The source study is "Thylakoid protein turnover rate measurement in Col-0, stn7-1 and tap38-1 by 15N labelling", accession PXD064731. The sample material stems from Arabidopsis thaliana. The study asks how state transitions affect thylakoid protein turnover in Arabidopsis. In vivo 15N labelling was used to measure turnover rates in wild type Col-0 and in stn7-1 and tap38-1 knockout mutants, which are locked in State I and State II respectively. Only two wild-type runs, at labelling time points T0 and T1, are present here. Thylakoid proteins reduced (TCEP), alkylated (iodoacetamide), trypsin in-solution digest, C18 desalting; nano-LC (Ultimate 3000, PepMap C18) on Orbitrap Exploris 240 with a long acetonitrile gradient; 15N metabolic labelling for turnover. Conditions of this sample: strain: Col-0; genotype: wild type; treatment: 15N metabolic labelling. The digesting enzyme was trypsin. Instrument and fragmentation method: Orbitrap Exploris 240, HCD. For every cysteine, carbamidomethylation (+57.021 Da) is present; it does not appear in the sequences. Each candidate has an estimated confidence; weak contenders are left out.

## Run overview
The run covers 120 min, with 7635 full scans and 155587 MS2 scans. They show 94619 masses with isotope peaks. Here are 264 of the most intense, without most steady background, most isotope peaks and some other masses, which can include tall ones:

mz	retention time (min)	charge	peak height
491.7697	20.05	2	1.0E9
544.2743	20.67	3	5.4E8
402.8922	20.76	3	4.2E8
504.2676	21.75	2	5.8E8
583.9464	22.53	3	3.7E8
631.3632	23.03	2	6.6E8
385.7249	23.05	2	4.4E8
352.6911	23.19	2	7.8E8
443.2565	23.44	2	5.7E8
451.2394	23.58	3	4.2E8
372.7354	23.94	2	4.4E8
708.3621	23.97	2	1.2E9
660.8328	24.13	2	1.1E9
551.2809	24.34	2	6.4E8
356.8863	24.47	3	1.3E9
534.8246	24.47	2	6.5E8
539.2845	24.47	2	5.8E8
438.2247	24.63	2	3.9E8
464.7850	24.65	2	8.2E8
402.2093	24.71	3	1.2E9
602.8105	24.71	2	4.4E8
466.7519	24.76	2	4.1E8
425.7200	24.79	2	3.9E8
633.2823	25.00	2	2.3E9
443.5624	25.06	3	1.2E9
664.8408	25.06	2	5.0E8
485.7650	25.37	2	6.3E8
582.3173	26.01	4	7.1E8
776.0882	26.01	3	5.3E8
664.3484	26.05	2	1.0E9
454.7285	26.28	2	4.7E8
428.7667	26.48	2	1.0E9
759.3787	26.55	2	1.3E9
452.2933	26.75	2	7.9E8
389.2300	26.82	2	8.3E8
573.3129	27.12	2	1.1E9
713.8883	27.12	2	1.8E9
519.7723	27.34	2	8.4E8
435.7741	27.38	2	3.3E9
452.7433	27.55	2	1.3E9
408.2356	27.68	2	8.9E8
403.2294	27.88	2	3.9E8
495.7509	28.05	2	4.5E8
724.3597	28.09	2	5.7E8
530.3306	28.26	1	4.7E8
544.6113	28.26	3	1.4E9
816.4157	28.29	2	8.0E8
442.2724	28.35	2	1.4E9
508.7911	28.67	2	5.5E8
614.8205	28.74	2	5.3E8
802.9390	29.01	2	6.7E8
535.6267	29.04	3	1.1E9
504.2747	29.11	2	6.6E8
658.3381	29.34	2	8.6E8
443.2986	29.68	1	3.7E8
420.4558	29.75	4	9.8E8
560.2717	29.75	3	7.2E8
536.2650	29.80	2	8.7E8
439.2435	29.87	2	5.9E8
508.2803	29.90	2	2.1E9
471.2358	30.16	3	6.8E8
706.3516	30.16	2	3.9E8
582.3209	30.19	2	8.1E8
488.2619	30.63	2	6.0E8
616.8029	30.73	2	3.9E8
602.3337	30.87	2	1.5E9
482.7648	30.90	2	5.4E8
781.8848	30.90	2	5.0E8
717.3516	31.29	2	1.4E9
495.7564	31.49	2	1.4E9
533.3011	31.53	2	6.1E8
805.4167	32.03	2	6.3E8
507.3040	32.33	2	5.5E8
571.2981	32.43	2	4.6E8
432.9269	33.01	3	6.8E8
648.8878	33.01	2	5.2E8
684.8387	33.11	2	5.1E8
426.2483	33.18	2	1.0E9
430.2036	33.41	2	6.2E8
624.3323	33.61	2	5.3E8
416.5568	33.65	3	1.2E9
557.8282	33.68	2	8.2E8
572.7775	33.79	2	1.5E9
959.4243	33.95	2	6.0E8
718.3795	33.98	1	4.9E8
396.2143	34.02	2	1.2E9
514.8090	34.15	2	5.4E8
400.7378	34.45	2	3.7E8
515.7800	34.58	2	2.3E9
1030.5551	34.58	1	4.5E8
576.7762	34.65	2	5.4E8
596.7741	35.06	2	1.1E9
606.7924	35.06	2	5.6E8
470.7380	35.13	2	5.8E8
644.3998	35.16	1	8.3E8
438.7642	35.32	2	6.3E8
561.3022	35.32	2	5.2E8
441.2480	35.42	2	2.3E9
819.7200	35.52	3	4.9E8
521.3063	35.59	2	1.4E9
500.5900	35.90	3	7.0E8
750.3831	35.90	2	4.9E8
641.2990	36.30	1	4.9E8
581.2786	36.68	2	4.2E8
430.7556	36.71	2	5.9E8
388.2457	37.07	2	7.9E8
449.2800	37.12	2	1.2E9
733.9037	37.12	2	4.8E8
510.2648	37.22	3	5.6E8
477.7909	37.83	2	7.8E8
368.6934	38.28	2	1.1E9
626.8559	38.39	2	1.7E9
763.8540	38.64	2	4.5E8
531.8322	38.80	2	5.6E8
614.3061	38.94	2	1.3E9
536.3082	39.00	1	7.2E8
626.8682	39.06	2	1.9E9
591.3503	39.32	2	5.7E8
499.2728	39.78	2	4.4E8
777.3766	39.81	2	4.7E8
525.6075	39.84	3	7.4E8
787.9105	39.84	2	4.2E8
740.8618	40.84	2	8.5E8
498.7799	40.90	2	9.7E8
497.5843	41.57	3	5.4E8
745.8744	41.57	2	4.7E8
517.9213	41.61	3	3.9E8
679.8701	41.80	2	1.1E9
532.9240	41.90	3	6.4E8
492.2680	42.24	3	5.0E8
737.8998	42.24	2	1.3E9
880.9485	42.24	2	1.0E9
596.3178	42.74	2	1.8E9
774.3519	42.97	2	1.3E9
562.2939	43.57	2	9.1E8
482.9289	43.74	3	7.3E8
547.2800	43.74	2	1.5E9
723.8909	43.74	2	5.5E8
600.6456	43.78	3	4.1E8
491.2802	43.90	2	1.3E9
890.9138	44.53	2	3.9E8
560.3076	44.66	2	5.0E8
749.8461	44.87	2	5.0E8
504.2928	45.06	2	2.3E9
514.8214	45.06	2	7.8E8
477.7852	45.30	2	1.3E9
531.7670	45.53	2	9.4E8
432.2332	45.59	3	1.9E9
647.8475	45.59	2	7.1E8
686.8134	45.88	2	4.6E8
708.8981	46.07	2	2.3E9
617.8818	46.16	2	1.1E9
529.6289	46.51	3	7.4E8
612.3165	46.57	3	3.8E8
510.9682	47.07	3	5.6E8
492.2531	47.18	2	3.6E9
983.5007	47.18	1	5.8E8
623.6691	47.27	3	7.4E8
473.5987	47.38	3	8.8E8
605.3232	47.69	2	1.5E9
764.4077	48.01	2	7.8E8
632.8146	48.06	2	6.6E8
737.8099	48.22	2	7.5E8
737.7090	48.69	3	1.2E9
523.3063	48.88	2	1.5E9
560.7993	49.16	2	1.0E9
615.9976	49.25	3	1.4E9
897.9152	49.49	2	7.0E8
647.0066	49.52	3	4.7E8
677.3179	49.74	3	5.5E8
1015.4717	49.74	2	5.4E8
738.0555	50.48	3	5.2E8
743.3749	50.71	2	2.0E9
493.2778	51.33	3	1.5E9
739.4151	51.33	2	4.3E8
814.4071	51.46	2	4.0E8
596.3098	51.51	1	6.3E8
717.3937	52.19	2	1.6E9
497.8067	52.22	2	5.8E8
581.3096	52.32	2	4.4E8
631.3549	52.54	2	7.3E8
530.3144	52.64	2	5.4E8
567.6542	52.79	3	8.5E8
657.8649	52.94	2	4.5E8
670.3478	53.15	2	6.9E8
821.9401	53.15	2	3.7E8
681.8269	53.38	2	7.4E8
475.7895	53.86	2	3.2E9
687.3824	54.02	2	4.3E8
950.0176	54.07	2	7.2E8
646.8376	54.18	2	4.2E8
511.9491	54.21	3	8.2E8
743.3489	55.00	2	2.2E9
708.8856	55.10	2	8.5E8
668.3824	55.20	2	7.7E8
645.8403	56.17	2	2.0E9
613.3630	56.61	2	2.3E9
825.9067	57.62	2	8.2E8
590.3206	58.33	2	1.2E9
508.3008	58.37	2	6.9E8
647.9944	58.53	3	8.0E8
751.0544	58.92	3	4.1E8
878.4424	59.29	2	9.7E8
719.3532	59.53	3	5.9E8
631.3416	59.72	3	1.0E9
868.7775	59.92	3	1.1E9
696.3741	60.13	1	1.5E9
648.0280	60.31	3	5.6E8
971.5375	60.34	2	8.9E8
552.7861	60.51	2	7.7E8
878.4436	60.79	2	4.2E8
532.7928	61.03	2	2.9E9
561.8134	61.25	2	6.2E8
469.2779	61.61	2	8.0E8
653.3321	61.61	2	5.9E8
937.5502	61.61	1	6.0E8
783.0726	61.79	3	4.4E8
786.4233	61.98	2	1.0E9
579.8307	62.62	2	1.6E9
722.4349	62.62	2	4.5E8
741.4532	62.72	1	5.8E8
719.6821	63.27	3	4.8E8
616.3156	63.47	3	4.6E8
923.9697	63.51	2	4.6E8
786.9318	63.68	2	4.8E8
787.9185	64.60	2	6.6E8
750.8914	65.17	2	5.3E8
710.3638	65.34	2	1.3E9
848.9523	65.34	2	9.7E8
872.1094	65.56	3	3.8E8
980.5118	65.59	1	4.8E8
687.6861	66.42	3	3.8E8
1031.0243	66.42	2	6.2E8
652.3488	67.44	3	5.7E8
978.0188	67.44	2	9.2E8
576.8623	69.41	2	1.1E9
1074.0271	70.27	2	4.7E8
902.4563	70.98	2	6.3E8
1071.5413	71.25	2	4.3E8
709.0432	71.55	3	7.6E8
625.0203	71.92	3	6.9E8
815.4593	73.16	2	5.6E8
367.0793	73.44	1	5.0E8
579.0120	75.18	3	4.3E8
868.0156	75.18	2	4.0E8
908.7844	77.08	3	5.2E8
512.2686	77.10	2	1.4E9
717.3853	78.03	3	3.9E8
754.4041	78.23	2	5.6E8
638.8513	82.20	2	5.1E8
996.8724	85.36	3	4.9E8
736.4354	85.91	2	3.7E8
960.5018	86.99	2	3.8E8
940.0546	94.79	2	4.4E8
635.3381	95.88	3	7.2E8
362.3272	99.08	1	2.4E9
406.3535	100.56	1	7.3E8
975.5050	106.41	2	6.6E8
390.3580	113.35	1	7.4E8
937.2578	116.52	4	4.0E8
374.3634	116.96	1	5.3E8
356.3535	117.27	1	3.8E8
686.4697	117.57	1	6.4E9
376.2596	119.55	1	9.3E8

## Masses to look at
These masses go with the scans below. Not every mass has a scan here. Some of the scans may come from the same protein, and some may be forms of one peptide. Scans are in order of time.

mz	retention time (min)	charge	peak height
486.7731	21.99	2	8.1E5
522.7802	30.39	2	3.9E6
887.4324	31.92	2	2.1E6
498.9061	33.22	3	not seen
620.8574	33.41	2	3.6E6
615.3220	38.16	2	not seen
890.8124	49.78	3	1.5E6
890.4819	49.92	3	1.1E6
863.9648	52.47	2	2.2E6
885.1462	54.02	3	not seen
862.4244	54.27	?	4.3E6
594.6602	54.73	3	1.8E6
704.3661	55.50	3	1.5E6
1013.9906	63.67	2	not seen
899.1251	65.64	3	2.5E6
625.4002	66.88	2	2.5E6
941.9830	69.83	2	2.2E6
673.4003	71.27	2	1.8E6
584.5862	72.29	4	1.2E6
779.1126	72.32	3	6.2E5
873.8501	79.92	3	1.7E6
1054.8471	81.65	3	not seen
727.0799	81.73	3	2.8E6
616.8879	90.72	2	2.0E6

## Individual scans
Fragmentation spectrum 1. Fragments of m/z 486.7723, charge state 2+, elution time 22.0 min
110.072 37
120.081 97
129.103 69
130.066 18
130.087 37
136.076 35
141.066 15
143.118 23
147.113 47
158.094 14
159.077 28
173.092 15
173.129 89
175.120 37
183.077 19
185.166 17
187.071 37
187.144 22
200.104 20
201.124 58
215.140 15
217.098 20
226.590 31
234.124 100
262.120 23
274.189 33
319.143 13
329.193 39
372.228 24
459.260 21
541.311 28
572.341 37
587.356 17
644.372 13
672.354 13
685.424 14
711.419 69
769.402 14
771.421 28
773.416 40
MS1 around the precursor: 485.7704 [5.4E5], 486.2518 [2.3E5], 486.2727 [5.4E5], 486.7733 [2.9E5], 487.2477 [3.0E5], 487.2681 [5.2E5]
Potential peptides:
  GETIISPGAK (firm, 99%)
Protein: Protein IN CHLOROPLAST ATPASE BIOGENESIS, chloroplastic (PAB, Q94JY0)
Annotation: {"129.103": "y1-H2O", "130.087": "y1-NH3", "147.113": "y1", "159.077": "a2", "187.071": "b2", "201.124": "y2-NH3", "372.228": "y4", "459.260": "y5", "572.341": "y6", "685.424": "y7"}

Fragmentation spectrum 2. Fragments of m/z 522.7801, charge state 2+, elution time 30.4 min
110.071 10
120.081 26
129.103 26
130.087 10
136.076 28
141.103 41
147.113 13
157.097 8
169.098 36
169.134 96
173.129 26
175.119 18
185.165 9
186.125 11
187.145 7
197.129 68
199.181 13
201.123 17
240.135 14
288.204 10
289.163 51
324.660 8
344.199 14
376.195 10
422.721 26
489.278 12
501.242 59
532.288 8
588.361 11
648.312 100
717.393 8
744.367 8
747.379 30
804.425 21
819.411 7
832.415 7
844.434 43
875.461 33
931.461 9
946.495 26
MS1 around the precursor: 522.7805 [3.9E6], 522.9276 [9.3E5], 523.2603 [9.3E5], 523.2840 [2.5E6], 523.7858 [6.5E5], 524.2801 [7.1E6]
Potential peptides:
  ISPVFPDNR (firm, 99%)
Protein: Cell division protein FtsZ homolog 2-2, chloroplastic (FTSZ2-2, Q9LXJ0)
Annotation: {"120.081": "imm. F", "169.134": "PV-CO internal", "173.129": "a2", "175.119": "y1", "197.129": "PV internal", "201.123": "b2", "289.163": "y2", "324.660": "y5(2+)", "344.199": "PVF internal", "422.721": "y7(2+)", "501.242": "y4", "648.312": "y5", "747.379": "y6", "844.434": "y7", "931.461": "y8"}

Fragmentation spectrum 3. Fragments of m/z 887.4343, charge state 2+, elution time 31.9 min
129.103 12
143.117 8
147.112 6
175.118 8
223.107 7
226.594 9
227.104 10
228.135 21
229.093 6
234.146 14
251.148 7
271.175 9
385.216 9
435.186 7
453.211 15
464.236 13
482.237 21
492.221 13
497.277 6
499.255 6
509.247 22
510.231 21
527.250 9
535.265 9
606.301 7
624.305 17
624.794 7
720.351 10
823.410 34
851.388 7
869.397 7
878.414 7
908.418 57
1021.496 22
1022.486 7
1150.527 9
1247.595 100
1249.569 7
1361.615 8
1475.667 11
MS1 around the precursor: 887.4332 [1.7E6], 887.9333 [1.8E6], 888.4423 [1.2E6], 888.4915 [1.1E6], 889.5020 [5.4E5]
Potential peptides:
  GLGAGGNPEIGMNAATESK (firm, 99%)
Protein: Cell division protein FtsZ homolog 2-2, chloroplastic (FTSZ2-2, Q9LXJ0)
Annotation: {"129.103": "y1-H2O", "143.117": "a2", "147.112": "y1", "227.104": "PE internal", "228.135": "b3", "229.093": "GGN internal", "234.146": "y2", "464.236": "y4", "509.247": "b7-H2O", "510.231": "b7-NH3", "527.250": "b7", "535.265": "y5", "606.301": "y6", "624.305": "b8", "720.351": "y7", "851.388": "y8", "878.414": "precursor-H2O(2+)", "908.418": "y9", "1021.496": "y10", "1150.527": "y11", "1247.595": "y12", "1361.615": "y13", "1475.667": "y15"}

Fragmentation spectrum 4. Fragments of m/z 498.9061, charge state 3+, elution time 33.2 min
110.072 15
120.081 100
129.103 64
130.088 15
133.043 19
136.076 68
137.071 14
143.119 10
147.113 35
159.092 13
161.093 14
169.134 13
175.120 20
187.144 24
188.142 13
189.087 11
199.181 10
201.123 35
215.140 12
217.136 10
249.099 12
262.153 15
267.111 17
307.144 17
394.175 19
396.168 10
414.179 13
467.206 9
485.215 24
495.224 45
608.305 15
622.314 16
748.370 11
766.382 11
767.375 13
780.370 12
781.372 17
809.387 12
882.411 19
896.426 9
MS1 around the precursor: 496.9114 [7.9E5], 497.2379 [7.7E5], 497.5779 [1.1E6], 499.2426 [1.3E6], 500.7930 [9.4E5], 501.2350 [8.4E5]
Potential peptides:
  EHFAPFGTITSCK (firm, 99%)
Protein: Polyadenylate-binding protein 8 (PAB8, Q9FXA2)
Annotation: {"110.072": "imm. H", "120.081": "imm. F", "129.103": "y1-H2O", "130.088": "y1-NH3", "133.043": "imm. C(cam)", "147.113": "y1", "161.093": "TS-CO internal", "187.144": "TI-CO internal", "189.087": "TS internal", "215.140": "TI internal", "249.099": "b2-H2O", "267.111": "b2", "307.144": "y2", "394.175": "y3", "396.168": "b3-H2O", "414.179": "b3", "467.206": "b4-H2O", "485.215": "b4", "495.224": "y4", "608.305": "y5", "748.370": "y7-H2O", "766.382": "y7", "896.426": "y8-NH3"}

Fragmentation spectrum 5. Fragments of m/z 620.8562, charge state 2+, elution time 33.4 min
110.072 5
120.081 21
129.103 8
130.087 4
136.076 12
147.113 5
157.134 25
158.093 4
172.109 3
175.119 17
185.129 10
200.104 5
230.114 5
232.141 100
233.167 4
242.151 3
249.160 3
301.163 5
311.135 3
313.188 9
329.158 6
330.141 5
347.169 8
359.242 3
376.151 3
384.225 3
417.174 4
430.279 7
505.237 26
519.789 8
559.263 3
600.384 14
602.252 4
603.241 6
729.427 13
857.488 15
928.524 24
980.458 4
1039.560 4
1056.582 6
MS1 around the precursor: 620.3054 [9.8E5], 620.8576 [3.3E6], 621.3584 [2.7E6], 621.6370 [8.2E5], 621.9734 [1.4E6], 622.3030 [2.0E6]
Potential peptides:
  ALQAQEGIAALR (firm, 99%)
Protein: Cell division protein FtsZ homolog 2-2, chloroplastic (FTSZ2-2, Q9LXJ0)
Annotation: {"157.134": "a2", "158.093": "y1-NH3", "175.119": "y1", "185.129": "b2", "242.151": "GIA internal", "313.188": "b3", "359.242": "y3", "384.225": "b4", "430.279": "y4", "519.789": "y10-H2O(2+)", "600.384": "y6", "729.427": "y7", "857.488": "y8", "928.524": "y9", "1039.560": "y10-NH3", "1056.582": "y10"}

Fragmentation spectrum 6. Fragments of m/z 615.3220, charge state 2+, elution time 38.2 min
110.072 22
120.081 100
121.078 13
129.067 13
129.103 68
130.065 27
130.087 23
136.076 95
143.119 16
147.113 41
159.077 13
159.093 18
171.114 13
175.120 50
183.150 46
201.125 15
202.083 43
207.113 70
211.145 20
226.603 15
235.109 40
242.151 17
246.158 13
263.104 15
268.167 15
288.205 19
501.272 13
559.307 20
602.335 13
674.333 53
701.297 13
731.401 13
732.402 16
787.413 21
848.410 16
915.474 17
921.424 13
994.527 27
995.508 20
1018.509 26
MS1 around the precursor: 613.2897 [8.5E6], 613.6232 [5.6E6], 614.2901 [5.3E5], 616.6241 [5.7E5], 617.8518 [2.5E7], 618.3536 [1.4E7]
Potential peptides:
  SNIQLPECLR (firm, 99%)
Protein: Conserved oligomeric Golgi complex subunit 8 (COG8, Q84K25)
Annotation: {"175.120": "y1", "202.083": "b2", "288.205": "y2", "674.333": "y5", "787.413": "y6", "915.474": "y7"}

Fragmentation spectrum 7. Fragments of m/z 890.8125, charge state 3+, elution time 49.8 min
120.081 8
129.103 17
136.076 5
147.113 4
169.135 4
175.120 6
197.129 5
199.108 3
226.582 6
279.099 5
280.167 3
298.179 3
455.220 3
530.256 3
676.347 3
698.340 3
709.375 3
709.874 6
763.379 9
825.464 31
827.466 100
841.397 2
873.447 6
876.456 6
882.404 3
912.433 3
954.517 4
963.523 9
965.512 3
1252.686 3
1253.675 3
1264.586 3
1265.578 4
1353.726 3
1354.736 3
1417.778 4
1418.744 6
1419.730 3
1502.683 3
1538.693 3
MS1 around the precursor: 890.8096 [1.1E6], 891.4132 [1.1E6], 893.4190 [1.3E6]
Potential peptides:
  VPTVDGEVDLKVPAGTQPSTTLVM[+15.9949]AK picked at isotope +1 (good, 85%)
  VPTVDGEVDLKVPAGTQ[+0.9840]PSTTLVM[+15.9949]AK (speculative, 5%)
The 1 Da shift has two readings: isotope or deamidation.
Protein: Uncharacterized protein (C24_LOCUS20762, A0A5S9Y0X2)
Annotation for the first candidate: {"129.103": "y1-H2O", "147.113": "y1", "169.135": "a2", "197.129": "b2", "280.167": "b3-H2O", "298.179": "b3", "698.340": "b7", "709.375": "y14(2+)", "709.874": "y14(2+) iso1", "912.433": "b9", "963.523": "y9", "1252.686": "b12"}

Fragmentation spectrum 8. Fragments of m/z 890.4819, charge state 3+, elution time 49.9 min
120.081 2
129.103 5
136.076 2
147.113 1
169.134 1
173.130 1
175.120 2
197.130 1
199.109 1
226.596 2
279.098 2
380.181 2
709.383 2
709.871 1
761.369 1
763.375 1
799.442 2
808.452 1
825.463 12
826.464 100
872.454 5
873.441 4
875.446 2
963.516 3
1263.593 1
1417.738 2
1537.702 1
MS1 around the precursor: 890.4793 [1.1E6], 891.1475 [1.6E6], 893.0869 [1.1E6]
Potential peptides:
  VPTVDGEVDLKVPAGTQPSTTLVM[+15.9949]AK (tentative, 60%)
  none of these (tentative, 40%)
Protein: Uncharacterized protein (C24_LOCUS20762, A0A5S9Y0X2), if the peptide is right
Annotation: {"129.103": "y1-H2O", "147.113": "y1", "169.134": "a2", "197.130": "b2", "709.383": "y14(2+)", "963.516": "y9", "1417.738": "y14"}

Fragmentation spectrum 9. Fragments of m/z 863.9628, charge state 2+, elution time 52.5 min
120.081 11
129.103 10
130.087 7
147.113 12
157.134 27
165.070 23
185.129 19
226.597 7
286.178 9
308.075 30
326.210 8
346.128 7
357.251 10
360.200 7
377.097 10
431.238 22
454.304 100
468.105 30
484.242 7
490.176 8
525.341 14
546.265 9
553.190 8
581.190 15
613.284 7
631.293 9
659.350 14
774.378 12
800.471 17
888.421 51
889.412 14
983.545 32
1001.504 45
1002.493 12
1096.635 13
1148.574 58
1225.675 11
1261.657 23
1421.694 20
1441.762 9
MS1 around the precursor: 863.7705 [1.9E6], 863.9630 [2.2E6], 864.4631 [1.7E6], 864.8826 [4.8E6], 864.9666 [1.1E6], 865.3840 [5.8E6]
Potential peptides:
  ALTSEEISEEIAPPLK (firm, 99%)
Protein: hypothetical protein (AT9943_LOCUS10837, A0A7G2ELC8)
Annotation: {"129.103": "y1-H2O", "130.087": "y1-NH3", "147.113": "y1", "157.134": "a2", "185.129": "b2", "286.178": "b3", "346.128": "SEE internal", "357.251": "y3", "454.304": "y4", "484.242": "b5-H2O", "525.341": "y5", "613.284": "b6-H2O", "631.293": "b6", "983.545": "y9", "1096.635": "y10", "1225.675": "y11", "1441.762": "y13"}
Further peaks fit a co-eluting peptide: M[+15.9949]CCLFINDLDAGAGR, charge 2, m/z 864.88; its peaks: b2 308.075, y4 360.200, y5 431.238, b3 468.105, y6 546.265, b4 581.190, y7 659.350, y8 774.378, y9 888.421, y10 1001.504, y11 1148.574, y12 1261.657, y13 1421.694

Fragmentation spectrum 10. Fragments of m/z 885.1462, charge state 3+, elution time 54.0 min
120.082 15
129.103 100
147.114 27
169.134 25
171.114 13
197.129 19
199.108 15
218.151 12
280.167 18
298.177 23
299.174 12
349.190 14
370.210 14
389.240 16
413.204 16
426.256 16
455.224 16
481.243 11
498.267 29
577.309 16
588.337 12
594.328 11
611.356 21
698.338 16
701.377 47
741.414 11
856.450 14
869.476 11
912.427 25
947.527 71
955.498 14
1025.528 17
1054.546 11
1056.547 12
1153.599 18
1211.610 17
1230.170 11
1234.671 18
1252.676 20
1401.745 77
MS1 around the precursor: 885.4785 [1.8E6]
Potential peptides:
  VPTVDGEVDLKVPAGTQPSTTLVMAK (good, 90%)
Protein: Uncharacterized protein (C24_LOCUS20762, A0A5S9Y0X2)
Annotation: {"129.103": "y1-H2O", "147.114": "y1", "169.134": "a2", "171.114": "PT-CO internal", "197.129": "b2", "199.108": "PT internal", "218.151": "y2", "280.167": "b3-H2O", "298.177": "b3", "349.190": "y3", "413.204": "PTVD internal", "455.224": "PAGTQ internal", "577.309": "b11(2+)", "698.338": "b7", "701.377": "y14(2+)", "912.427": "b9", "947.527": "y9", "1025.528": "b10", "1234.671": "b12-H2O", "1252.676": "b12", "1401.745": "y14"}

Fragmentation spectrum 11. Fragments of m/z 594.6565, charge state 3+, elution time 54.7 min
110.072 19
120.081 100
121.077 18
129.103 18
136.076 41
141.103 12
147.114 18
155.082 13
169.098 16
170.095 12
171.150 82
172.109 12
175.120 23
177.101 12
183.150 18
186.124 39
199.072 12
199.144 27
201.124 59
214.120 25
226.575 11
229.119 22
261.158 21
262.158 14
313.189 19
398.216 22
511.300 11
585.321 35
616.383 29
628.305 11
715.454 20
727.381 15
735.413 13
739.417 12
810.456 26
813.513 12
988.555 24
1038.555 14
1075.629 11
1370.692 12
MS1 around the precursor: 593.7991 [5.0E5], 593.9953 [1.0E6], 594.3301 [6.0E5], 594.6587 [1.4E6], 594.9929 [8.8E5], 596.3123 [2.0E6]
Potential peptides:
  VVNVGFQDIAEVIHNK (firm, 99%)
Protein: hypothetical protein (AT9943_LOCUS10837, A0A7G2ELC8)
Annotation: {"110.072": "imm. H", "120.081": "imm. F", "129.103": "y1-H2O", "147.114": "y1", "171.150": "a2", "186.124": "VN-CO internal", "199.144": "b2", "201.124": "DI-CO internal", "214.120": "VN internal", "229.119": "DI internal", "261.158": "y2", "313.189": "b3", "398.216": "y3", "511.300": "y4", "727.381": "b7-NH3", "739.417": "y6", "810.456": "y7", "1038.555": "y9", "1370.692": "y12"}

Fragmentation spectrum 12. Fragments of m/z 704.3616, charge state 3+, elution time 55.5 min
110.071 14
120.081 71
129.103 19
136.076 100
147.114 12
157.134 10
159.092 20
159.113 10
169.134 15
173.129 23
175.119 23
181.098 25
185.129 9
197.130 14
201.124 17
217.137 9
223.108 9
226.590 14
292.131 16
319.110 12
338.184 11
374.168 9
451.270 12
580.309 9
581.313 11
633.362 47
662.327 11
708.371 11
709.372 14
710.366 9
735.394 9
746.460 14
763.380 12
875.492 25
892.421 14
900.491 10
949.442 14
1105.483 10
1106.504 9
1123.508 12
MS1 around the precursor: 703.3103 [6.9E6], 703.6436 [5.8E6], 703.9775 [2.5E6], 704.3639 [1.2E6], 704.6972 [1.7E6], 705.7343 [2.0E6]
Potential peptides:
  RPSSSFTEGSSIEIPEFLK (good, 90%)
Protein: Cell division protein FtsZ homolog 2-2, chloroplastic (FTSZ2-2, Q9LXJ0)
Annotation: {"120.081": "imm. F", "129.103": "y1-H2O", "147.114": "y1", "633.362": "y5", "662.327": "b6", "763.380": "b7", "875.492": "y7", "892.421": "b8", "949.442": "b9", "1123.508": "b11"}

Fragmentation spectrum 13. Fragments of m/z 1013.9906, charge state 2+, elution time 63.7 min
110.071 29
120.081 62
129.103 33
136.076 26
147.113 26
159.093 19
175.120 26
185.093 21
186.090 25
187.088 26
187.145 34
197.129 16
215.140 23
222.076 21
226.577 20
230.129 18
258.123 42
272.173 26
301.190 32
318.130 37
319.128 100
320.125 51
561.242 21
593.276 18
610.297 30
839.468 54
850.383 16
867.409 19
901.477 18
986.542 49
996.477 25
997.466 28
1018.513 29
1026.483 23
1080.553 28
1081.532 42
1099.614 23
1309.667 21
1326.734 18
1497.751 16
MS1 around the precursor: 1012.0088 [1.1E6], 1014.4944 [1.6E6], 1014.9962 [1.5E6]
Potential peptides:
  LTSGCTEFIDSAENILEK (tentative, 60%)
  none of these (tentative, 40%)
Protein: Conserved oligomeric Golgi complex subunit 8 (COG8, Q84K25), if the peptide is right
Annotation: {"120.081": "imm. F", "129.103": "y1-H2O", "147.113": "y1", "187.145": "a2", "197.129": "b2-H2O", "215.140": "b2", "1018.513": "y9"}

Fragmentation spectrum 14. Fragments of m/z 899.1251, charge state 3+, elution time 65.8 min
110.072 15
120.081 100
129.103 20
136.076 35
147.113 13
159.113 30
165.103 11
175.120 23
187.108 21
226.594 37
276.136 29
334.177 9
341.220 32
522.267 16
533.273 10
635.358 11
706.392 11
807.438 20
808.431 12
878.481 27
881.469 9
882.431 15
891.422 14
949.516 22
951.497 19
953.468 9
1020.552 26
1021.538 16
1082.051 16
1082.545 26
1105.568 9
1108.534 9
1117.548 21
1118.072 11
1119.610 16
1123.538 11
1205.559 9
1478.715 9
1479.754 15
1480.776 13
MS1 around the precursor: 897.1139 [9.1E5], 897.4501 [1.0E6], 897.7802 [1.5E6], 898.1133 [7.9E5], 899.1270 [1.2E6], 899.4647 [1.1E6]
Potential peptides:
  SVFQAGGFPSTHSSSVVAAATAIAFER (firm, 99%)
Protein: hypothetical protein (AT9943_LOCUS10837, A0A7G2ELC8)
Annotation: {"110.072": "imm. H", "120.081": "imm. F", "159.113": "a2", "175.120": "y1", "187.108": "b2", "276.136": "FQ internal", "334.177": "b3", "341.220": "VVAA internal", "522.267": "y4", "533.273": "b5", "635.358": "y5", "706.392": "y6", "807.438": "y7", "878.481": "y8", "949.516": "y9", "951.497": "y19(2+)", "1020.552": "y10", "1082.051": "y22(2+)", "1082.545": "y22(2+) iso1", "1119.610": "y11"}

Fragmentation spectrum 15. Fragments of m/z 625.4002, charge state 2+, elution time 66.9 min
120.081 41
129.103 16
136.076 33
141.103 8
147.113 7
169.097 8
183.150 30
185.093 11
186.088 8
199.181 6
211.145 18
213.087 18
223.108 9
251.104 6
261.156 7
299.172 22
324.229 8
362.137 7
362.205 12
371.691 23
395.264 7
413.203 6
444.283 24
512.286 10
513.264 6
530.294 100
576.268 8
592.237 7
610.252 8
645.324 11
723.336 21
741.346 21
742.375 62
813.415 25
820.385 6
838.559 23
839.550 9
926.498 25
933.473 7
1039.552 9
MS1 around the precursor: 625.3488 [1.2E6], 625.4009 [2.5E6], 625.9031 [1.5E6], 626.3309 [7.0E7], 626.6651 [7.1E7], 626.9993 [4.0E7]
Potential peptides:
  QGLIPLAIPLSK (good, 90%)
Protein: Protein IN CHLOROPLAST ATPASE BIOGENESIS, chloroplastic (PAB, Q94JY0)
Annotation: {"129.103": "y1-H2O", "147.113": "y1", "186.088": "b2", "299.172": "b3", "444.283": "y4"}
Further peaks fit a co-eluting peptide: YSEITFPILAPDPATNK, charge 3, m/z 626.33; its peaks: b2 251.104, y2 261.156, y3 362.205, y5 530.294, y6 645.324, b6 741.346, y7 742.375, y8 813.415, y9 926.498

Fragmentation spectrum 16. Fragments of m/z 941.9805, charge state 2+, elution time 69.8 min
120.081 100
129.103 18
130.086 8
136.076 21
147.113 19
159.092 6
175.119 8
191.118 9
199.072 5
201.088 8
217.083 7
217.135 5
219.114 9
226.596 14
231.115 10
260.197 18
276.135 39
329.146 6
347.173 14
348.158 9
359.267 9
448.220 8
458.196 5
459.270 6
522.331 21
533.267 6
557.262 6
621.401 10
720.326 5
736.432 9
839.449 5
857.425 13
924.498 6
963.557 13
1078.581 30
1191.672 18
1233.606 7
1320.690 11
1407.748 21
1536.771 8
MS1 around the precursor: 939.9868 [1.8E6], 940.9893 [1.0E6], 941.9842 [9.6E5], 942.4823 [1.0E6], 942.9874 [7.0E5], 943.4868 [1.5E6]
Potential peptides:
  GAFAESEIDNLDVYVLK (firm, 99%)
Protein: Protein IN CHLOROPLAST ATPASE BIOGENESIS, chloroplastic (PAB, Q94JY0)
Annotation: {"120.081": "imm. F", "129.103": "y1-H2O", "130.086": "y1-NH3", "136.076": "imm. Y", "147.113": "y1", "191.118": "AF-CO internal", "199.072": "ES-H2O internal", "201.088": "AE internal", "217.083": "ES internal", "219.114": "AF internal", "260.197": "y2", "276.135": "b3", "347.173": "b4", "348.158": "FAE internal", "359.267": "y3", "522.331": "y4", "621.401": "y5", "736.432": "y6", "963.557": "y8", "1078.581": "y9", "1191.672": "y10", "1407.748": "y12", "1536.771": "y13"}

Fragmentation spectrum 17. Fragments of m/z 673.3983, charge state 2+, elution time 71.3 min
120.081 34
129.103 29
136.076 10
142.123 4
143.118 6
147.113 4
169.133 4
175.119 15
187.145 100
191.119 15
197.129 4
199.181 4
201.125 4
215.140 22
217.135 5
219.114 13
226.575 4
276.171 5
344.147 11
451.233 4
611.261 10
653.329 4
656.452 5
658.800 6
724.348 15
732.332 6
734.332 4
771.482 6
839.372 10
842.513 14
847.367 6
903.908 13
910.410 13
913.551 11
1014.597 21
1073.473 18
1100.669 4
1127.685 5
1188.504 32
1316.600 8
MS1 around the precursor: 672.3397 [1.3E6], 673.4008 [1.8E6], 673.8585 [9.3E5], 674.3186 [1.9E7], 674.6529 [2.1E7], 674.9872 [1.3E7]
Potential peptides:
  AFITAADALLAIR (firm, 99%)
Protein: Conserved oligomeric Golgi complex subunit 8 (COG8, Q84K25)
Annotation: {"120.081": "imm. F", "175.119": "y1", "191.119": "a2", "219.114": "b2", "656.452": "y6", "771.482": "y7", "842.513": "y8", "913.551": "y9", "1014.597": "y10", "1127.685": "y11"}
Further peaks fit a co-eluting peptide: TIIDDFKDYADLCFER, charge 3, m/z 674.32; its peaks: b2 215.140, y3 451.233, y4 611.261, y5 724.348, y6 839.372, y7 910.410, y8 1073.473, y9 1188.504, y10 1316.600

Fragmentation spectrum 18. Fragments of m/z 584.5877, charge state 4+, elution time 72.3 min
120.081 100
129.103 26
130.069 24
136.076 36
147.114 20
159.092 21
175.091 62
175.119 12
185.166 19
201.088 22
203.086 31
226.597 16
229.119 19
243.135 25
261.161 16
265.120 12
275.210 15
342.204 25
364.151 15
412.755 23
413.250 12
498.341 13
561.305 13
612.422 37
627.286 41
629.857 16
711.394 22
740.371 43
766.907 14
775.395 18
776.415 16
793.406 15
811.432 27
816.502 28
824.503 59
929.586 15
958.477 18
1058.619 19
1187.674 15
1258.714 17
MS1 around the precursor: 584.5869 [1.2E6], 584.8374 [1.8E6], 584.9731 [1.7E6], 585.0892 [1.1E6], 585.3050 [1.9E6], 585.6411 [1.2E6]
Potential peptides:
  RGGSPGDLFAVIEVIPDPVLKR (good, 90%)
Protein: Uncharacterized protein (C24_LOCUS20762, A0A5S9Y0X2)
Annotation: {"120.081": "imm. F", "175.119": "y1", "342.204": "VIE internal", "412.755": "y7(2+)", "498.341": "y4-NH3", "612.422": "y5", "627.286": "b7", "740.371": "b8", "824.503": "y7", "958.477": "b10"}
Further peaks fit a co-eluting peptide: MAEYAEELWELLKK, charge 3, m/z 584.97; its peaks: y1 147.114, b2 203.086, y2 275.210, y6 816.502, y7 929.586, y9 1187.674, y10 1258.714

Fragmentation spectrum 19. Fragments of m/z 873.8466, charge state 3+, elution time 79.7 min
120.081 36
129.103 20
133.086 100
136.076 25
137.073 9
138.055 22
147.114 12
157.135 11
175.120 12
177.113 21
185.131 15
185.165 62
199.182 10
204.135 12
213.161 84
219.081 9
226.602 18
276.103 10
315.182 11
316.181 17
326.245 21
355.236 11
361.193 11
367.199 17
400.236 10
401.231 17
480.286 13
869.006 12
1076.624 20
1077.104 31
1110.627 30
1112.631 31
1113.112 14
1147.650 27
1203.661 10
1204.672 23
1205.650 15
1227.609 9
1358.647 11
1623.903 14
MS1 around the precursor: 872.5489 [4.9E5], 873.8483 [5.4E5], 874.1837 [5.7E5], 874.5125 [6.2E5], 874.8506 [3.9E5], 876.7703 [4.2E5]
Potential peptides:
  VLIAAGTSAVIGQLSKPFTSVVLYGK (good, 90%)
Protein: hypothetical protein (AT9943_LOCUS10837, A0A7G2ELC8)
Annotation: {"120.081": "imm. F", "129.103": "y1-H2O", "136.076": "imm. Y", "147.114": "y1", "157.135": "IA-CO internal", "185.131": "IA internal", "185.165": "a2", "204.135": "y2", "213.161": "b2", "326.245": "b3", "367.199": "y3", "480.286": "y4", "869.006": "y16(2+)", "1076.624": "y21(2+)", "1110.627": "y10", "1147.650": "y23(2+)", "1623.903": "y15"}

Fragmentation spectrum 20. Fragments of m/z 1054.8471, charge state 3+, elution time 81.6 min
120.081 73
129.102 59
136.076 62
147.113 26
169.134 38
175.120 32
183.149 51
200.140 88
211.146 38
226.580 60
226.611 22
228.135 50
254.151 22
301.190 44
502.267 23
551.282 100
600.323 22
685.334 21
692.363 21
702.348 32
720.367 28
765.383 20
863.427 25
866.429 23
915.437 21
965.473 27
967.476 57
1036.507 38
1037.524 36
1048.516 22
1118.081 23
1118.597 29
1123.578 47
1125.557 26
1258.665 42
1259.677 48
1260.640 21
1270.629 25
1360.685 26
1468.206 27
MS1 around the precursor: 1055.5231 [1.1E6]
Potential peptides:
  NLSESLSDEELNKVFGEFGVTTSCVIMR picked at isotope +1 (fair, 70%)
  NLSESLSDEELN[+0.9840]KVFGEFGVTTSCVIMR (speculative, 15%)
  none of these (speculative, 15%)
The 1 Da shift has two readings: isotope or deamidation.
Protein: Polyadenylate-binding protein 8 (PAB8, Q9FXA2)
Annotation for the first candidate: {"120.081": "imm. F", "175.120": "y1", "200.140": "a2", "228.135": "b2", "765.383": "y6", "866.429": "y7", "967.476": "y8", "1048.516": "precursor-H2O(3+)", "1123.578": "y10", "1270.629": "y11"}

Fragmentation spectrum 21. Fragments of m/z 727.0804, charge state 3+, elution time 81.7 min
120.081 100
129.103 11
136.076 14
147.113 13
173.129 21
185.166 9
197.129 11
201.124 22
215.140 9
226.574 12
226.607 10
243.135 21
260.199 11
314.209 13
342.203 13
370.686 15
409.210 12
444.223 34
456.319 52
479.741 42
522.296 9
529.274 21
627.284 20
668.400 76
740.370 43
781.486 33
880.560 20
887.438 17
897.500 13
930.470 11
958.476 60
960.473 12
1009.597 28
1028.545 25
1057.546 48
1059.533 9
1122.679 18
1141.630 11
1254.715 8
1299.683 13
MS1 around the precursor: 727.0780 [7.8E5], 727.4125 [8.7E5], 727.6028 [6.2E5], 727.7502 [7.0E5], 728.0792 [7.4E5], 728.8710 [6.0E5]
Compared with scan 18, this peptide measures about 156.10 Da lighter. Recurring here: scan 18's b7, b8 and b10. Moved by the same mass: scan 18's y5 to 456.319 (y4 here), y7 to 668.400 (y6 here).
Potential peptides:
  RGGSPGDLFAVIEVIPDPVLK (firm, 99%)
Protein: Uncharacterized protein (C24_LOCUS20762, A0A5S9Y0X2)
Annotation: {"120.081": "imm. F", "129.103": "y1-H2O", "147.113": "y1", "197.129": "PV internal", "215.140": "IE-CO internal", "243.135": "IE internal", "260.199": "y2", "342.203": "VIE internal", "370.686": "b8(2+)", "409.210": "PDPV internal", "444.223": "b9(2+)", "456.319": "y4", "479.741": "b10(2+)", "522.296": "PDPVL internal", "529.274": "b11(2+)", "627.284": "b7", "668.400": "y6", "740.370": "b8", "781.486": "y7", "880.560": "y8", "887.438": "b9", "958.476": "b10", "1009.597": "y9", "1057.546": "b11", "1122.679": "y10", "1299.683": "b13"}

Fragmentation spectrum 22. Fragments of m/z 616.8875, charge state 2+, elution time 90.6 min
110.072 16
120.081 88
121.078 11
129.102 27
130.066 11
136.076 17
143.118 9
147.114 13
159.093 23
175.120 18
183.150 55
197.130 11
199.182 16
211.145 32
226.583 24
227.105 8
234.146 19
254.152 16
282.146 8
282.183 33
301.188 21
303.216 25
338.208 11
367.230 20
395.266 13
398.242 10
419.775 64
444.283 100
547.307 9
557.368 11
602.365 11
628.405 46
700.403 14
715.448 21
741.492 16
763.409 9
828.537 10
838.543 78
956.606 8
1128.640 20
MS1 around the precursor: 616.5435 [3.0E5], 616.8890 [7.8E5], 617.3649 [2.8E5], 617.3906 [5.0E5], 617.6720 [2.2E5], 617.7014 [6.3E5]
Relative to scan 15, this peptide measures about 17.03 Da lighter. Recurring here: scan 15's y1 and y4. Shifted by that mass: scan 15's b3 to 282.146.
Potential peptides:
  [-17.0265]-QGLIPLAIPLSK (firm, 99%)
Protein: Protein IN CHLOROPLAST ATPASE BIOGENESIS, chloroplastic (PAB, Q94JY0)
Annotation: {"129.102": "y1-H2O", "147.114": "y1", "234.146": "y2", "254.152": "a3", "282.146": "b3", "282.183": "PLA internal", "395.266": "IPLA internal", "419.775": "y8(2+)", "444.283": "y4", "557.368": "y5", "628.405": "y6", "741.492": "y7", "838.543": "y8"}

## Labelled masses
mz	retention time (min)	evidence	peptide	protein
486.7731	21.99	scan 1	GETIISPGAK	PAB
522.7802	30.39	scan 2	ISPVFPDNR	FTSZ2-2
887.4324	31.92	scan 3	GLGAGGNPEIGMNAATESK	FTSZ2-2
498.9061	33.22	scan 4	EHFAPFGTITSCK	PAB8
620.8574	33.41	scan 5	ALQAQEGIAALR	FTSZ2-2
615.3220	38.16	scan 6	SNIQLPECLR	COG8
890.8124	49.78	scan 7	VPTVDGEVDLKVPAGTQPSTTLVM[+15.9949]AK picked at isotope +1	Uncharacterized protein (A0A5S9Y0X2)
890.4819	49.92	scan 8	VPTVDGEVDLKVPAGTQPSTTLVM[+15.9949]AK (uncertain)	Uncharacterized protein (A0A5S9Y0X2), if the peptide is right
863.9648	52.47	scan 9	ALTSEEISEEIAPPLK	hypothetical protein (A0A7G2ELC8)
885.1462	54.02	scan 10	VPTVDGEVDLKVPAGTQPSTTLVMAK	Uncharacterized protein (A0A5S9Y0X2)
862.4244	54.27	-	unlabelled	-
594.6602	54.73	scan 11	VVNVGFQDIAEVIHNK	hypothetical protein (A0A7G2ELC8)
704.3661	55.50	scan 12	RPSSSFTEGSSIEIPEFLK	FTSZ2-2
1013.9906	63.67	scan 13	LTSGCTEFIDSAENILEK (uncertain)	COG8, if the peptide is right
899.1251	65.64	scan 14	SVFQAGGFPSTHSSSVVAAATAIAFER	hypothetical protein (A0A7G2ELC8)
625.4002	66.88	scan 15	QGLIPLAIPLSK	PAB
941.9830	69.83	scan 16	GAFAESEIDNLDVYVLK	PAB
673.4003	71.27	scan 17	AFITAADALLAIR	COG8
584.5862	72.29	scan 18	RGGSPGDLFAVIEVIPDPVLKR	Uncharacterized protein (A0A5S9Y0X2)
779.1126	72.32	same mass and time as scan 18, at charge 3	RGGSPGDLFAVIEVIPDPVLKR	Uncharacterized protein (A0A5S9Y0X2)
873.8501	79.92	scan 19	VLIAAGTSAVIGQLSKPFTSVVLYGK	hypothetical protein (A0A7G2ELC8)
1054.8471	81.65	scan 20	NLSESLSDEELNKVFGEFGVTTSCVIMR picked at isotope +1 (uncertain)	PAB8
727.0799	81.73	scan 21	RGGSPGDLFAVIEVIPDPVLK	Uncharacterized protein (A0A5S9Y0X2)
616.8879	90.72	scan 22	[-17.0265]-QGLIPLAIPLSK	PAB

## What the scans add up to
- Scans 1, 15, 16 and 22: 3 peptides of Protein IN CHLOROPLAST ATPASE BIOGENESIS, chloroplastic (PAB, Q94JY0). These scans cover residues 57-78 and 150-166 of its 330 residues.
- Scans 2, 3, 5 and 12: 4 peptides of Cell division protein FtsZ homolog 2-2, chloroplastic (FTSZ2-2, Q9LXJ0). These scans cover residues 155-163, 173-191, 249-260 and 445-463 of its 473 residues.
- Scans 4 and 20: 2 peptides of Polyadenylate-binding protein 8 (PAB8, Q9FXA2). These scans cover residues 230-257 and 345-357 of its 671 residues.
- Scans 6 and 17: 2 peptides of Conserved oligomeric Golgi complex subunit 8 (COG8, Q84K25). These scans cover residues 68-80 and 197-206 of its 569 residues. Scan 13 may belong here too.
- Scans 7, 10, 18 and 21: 3 peptides of Uncharacterized protein (C24_LOCUS20762, A0A5S9Y0X2). These scans cover residues 345-366 and 390-415 of its 466 residues. Scan 8 may belong here too.
- Scans 9, 11, 14 and 19: 4 peptides of hypothetical protein (AT9943_LOCUS10837, A0A7G2ELC8). These scans cover residues 306-347, 353-379 and 437-452 of its 996 residues.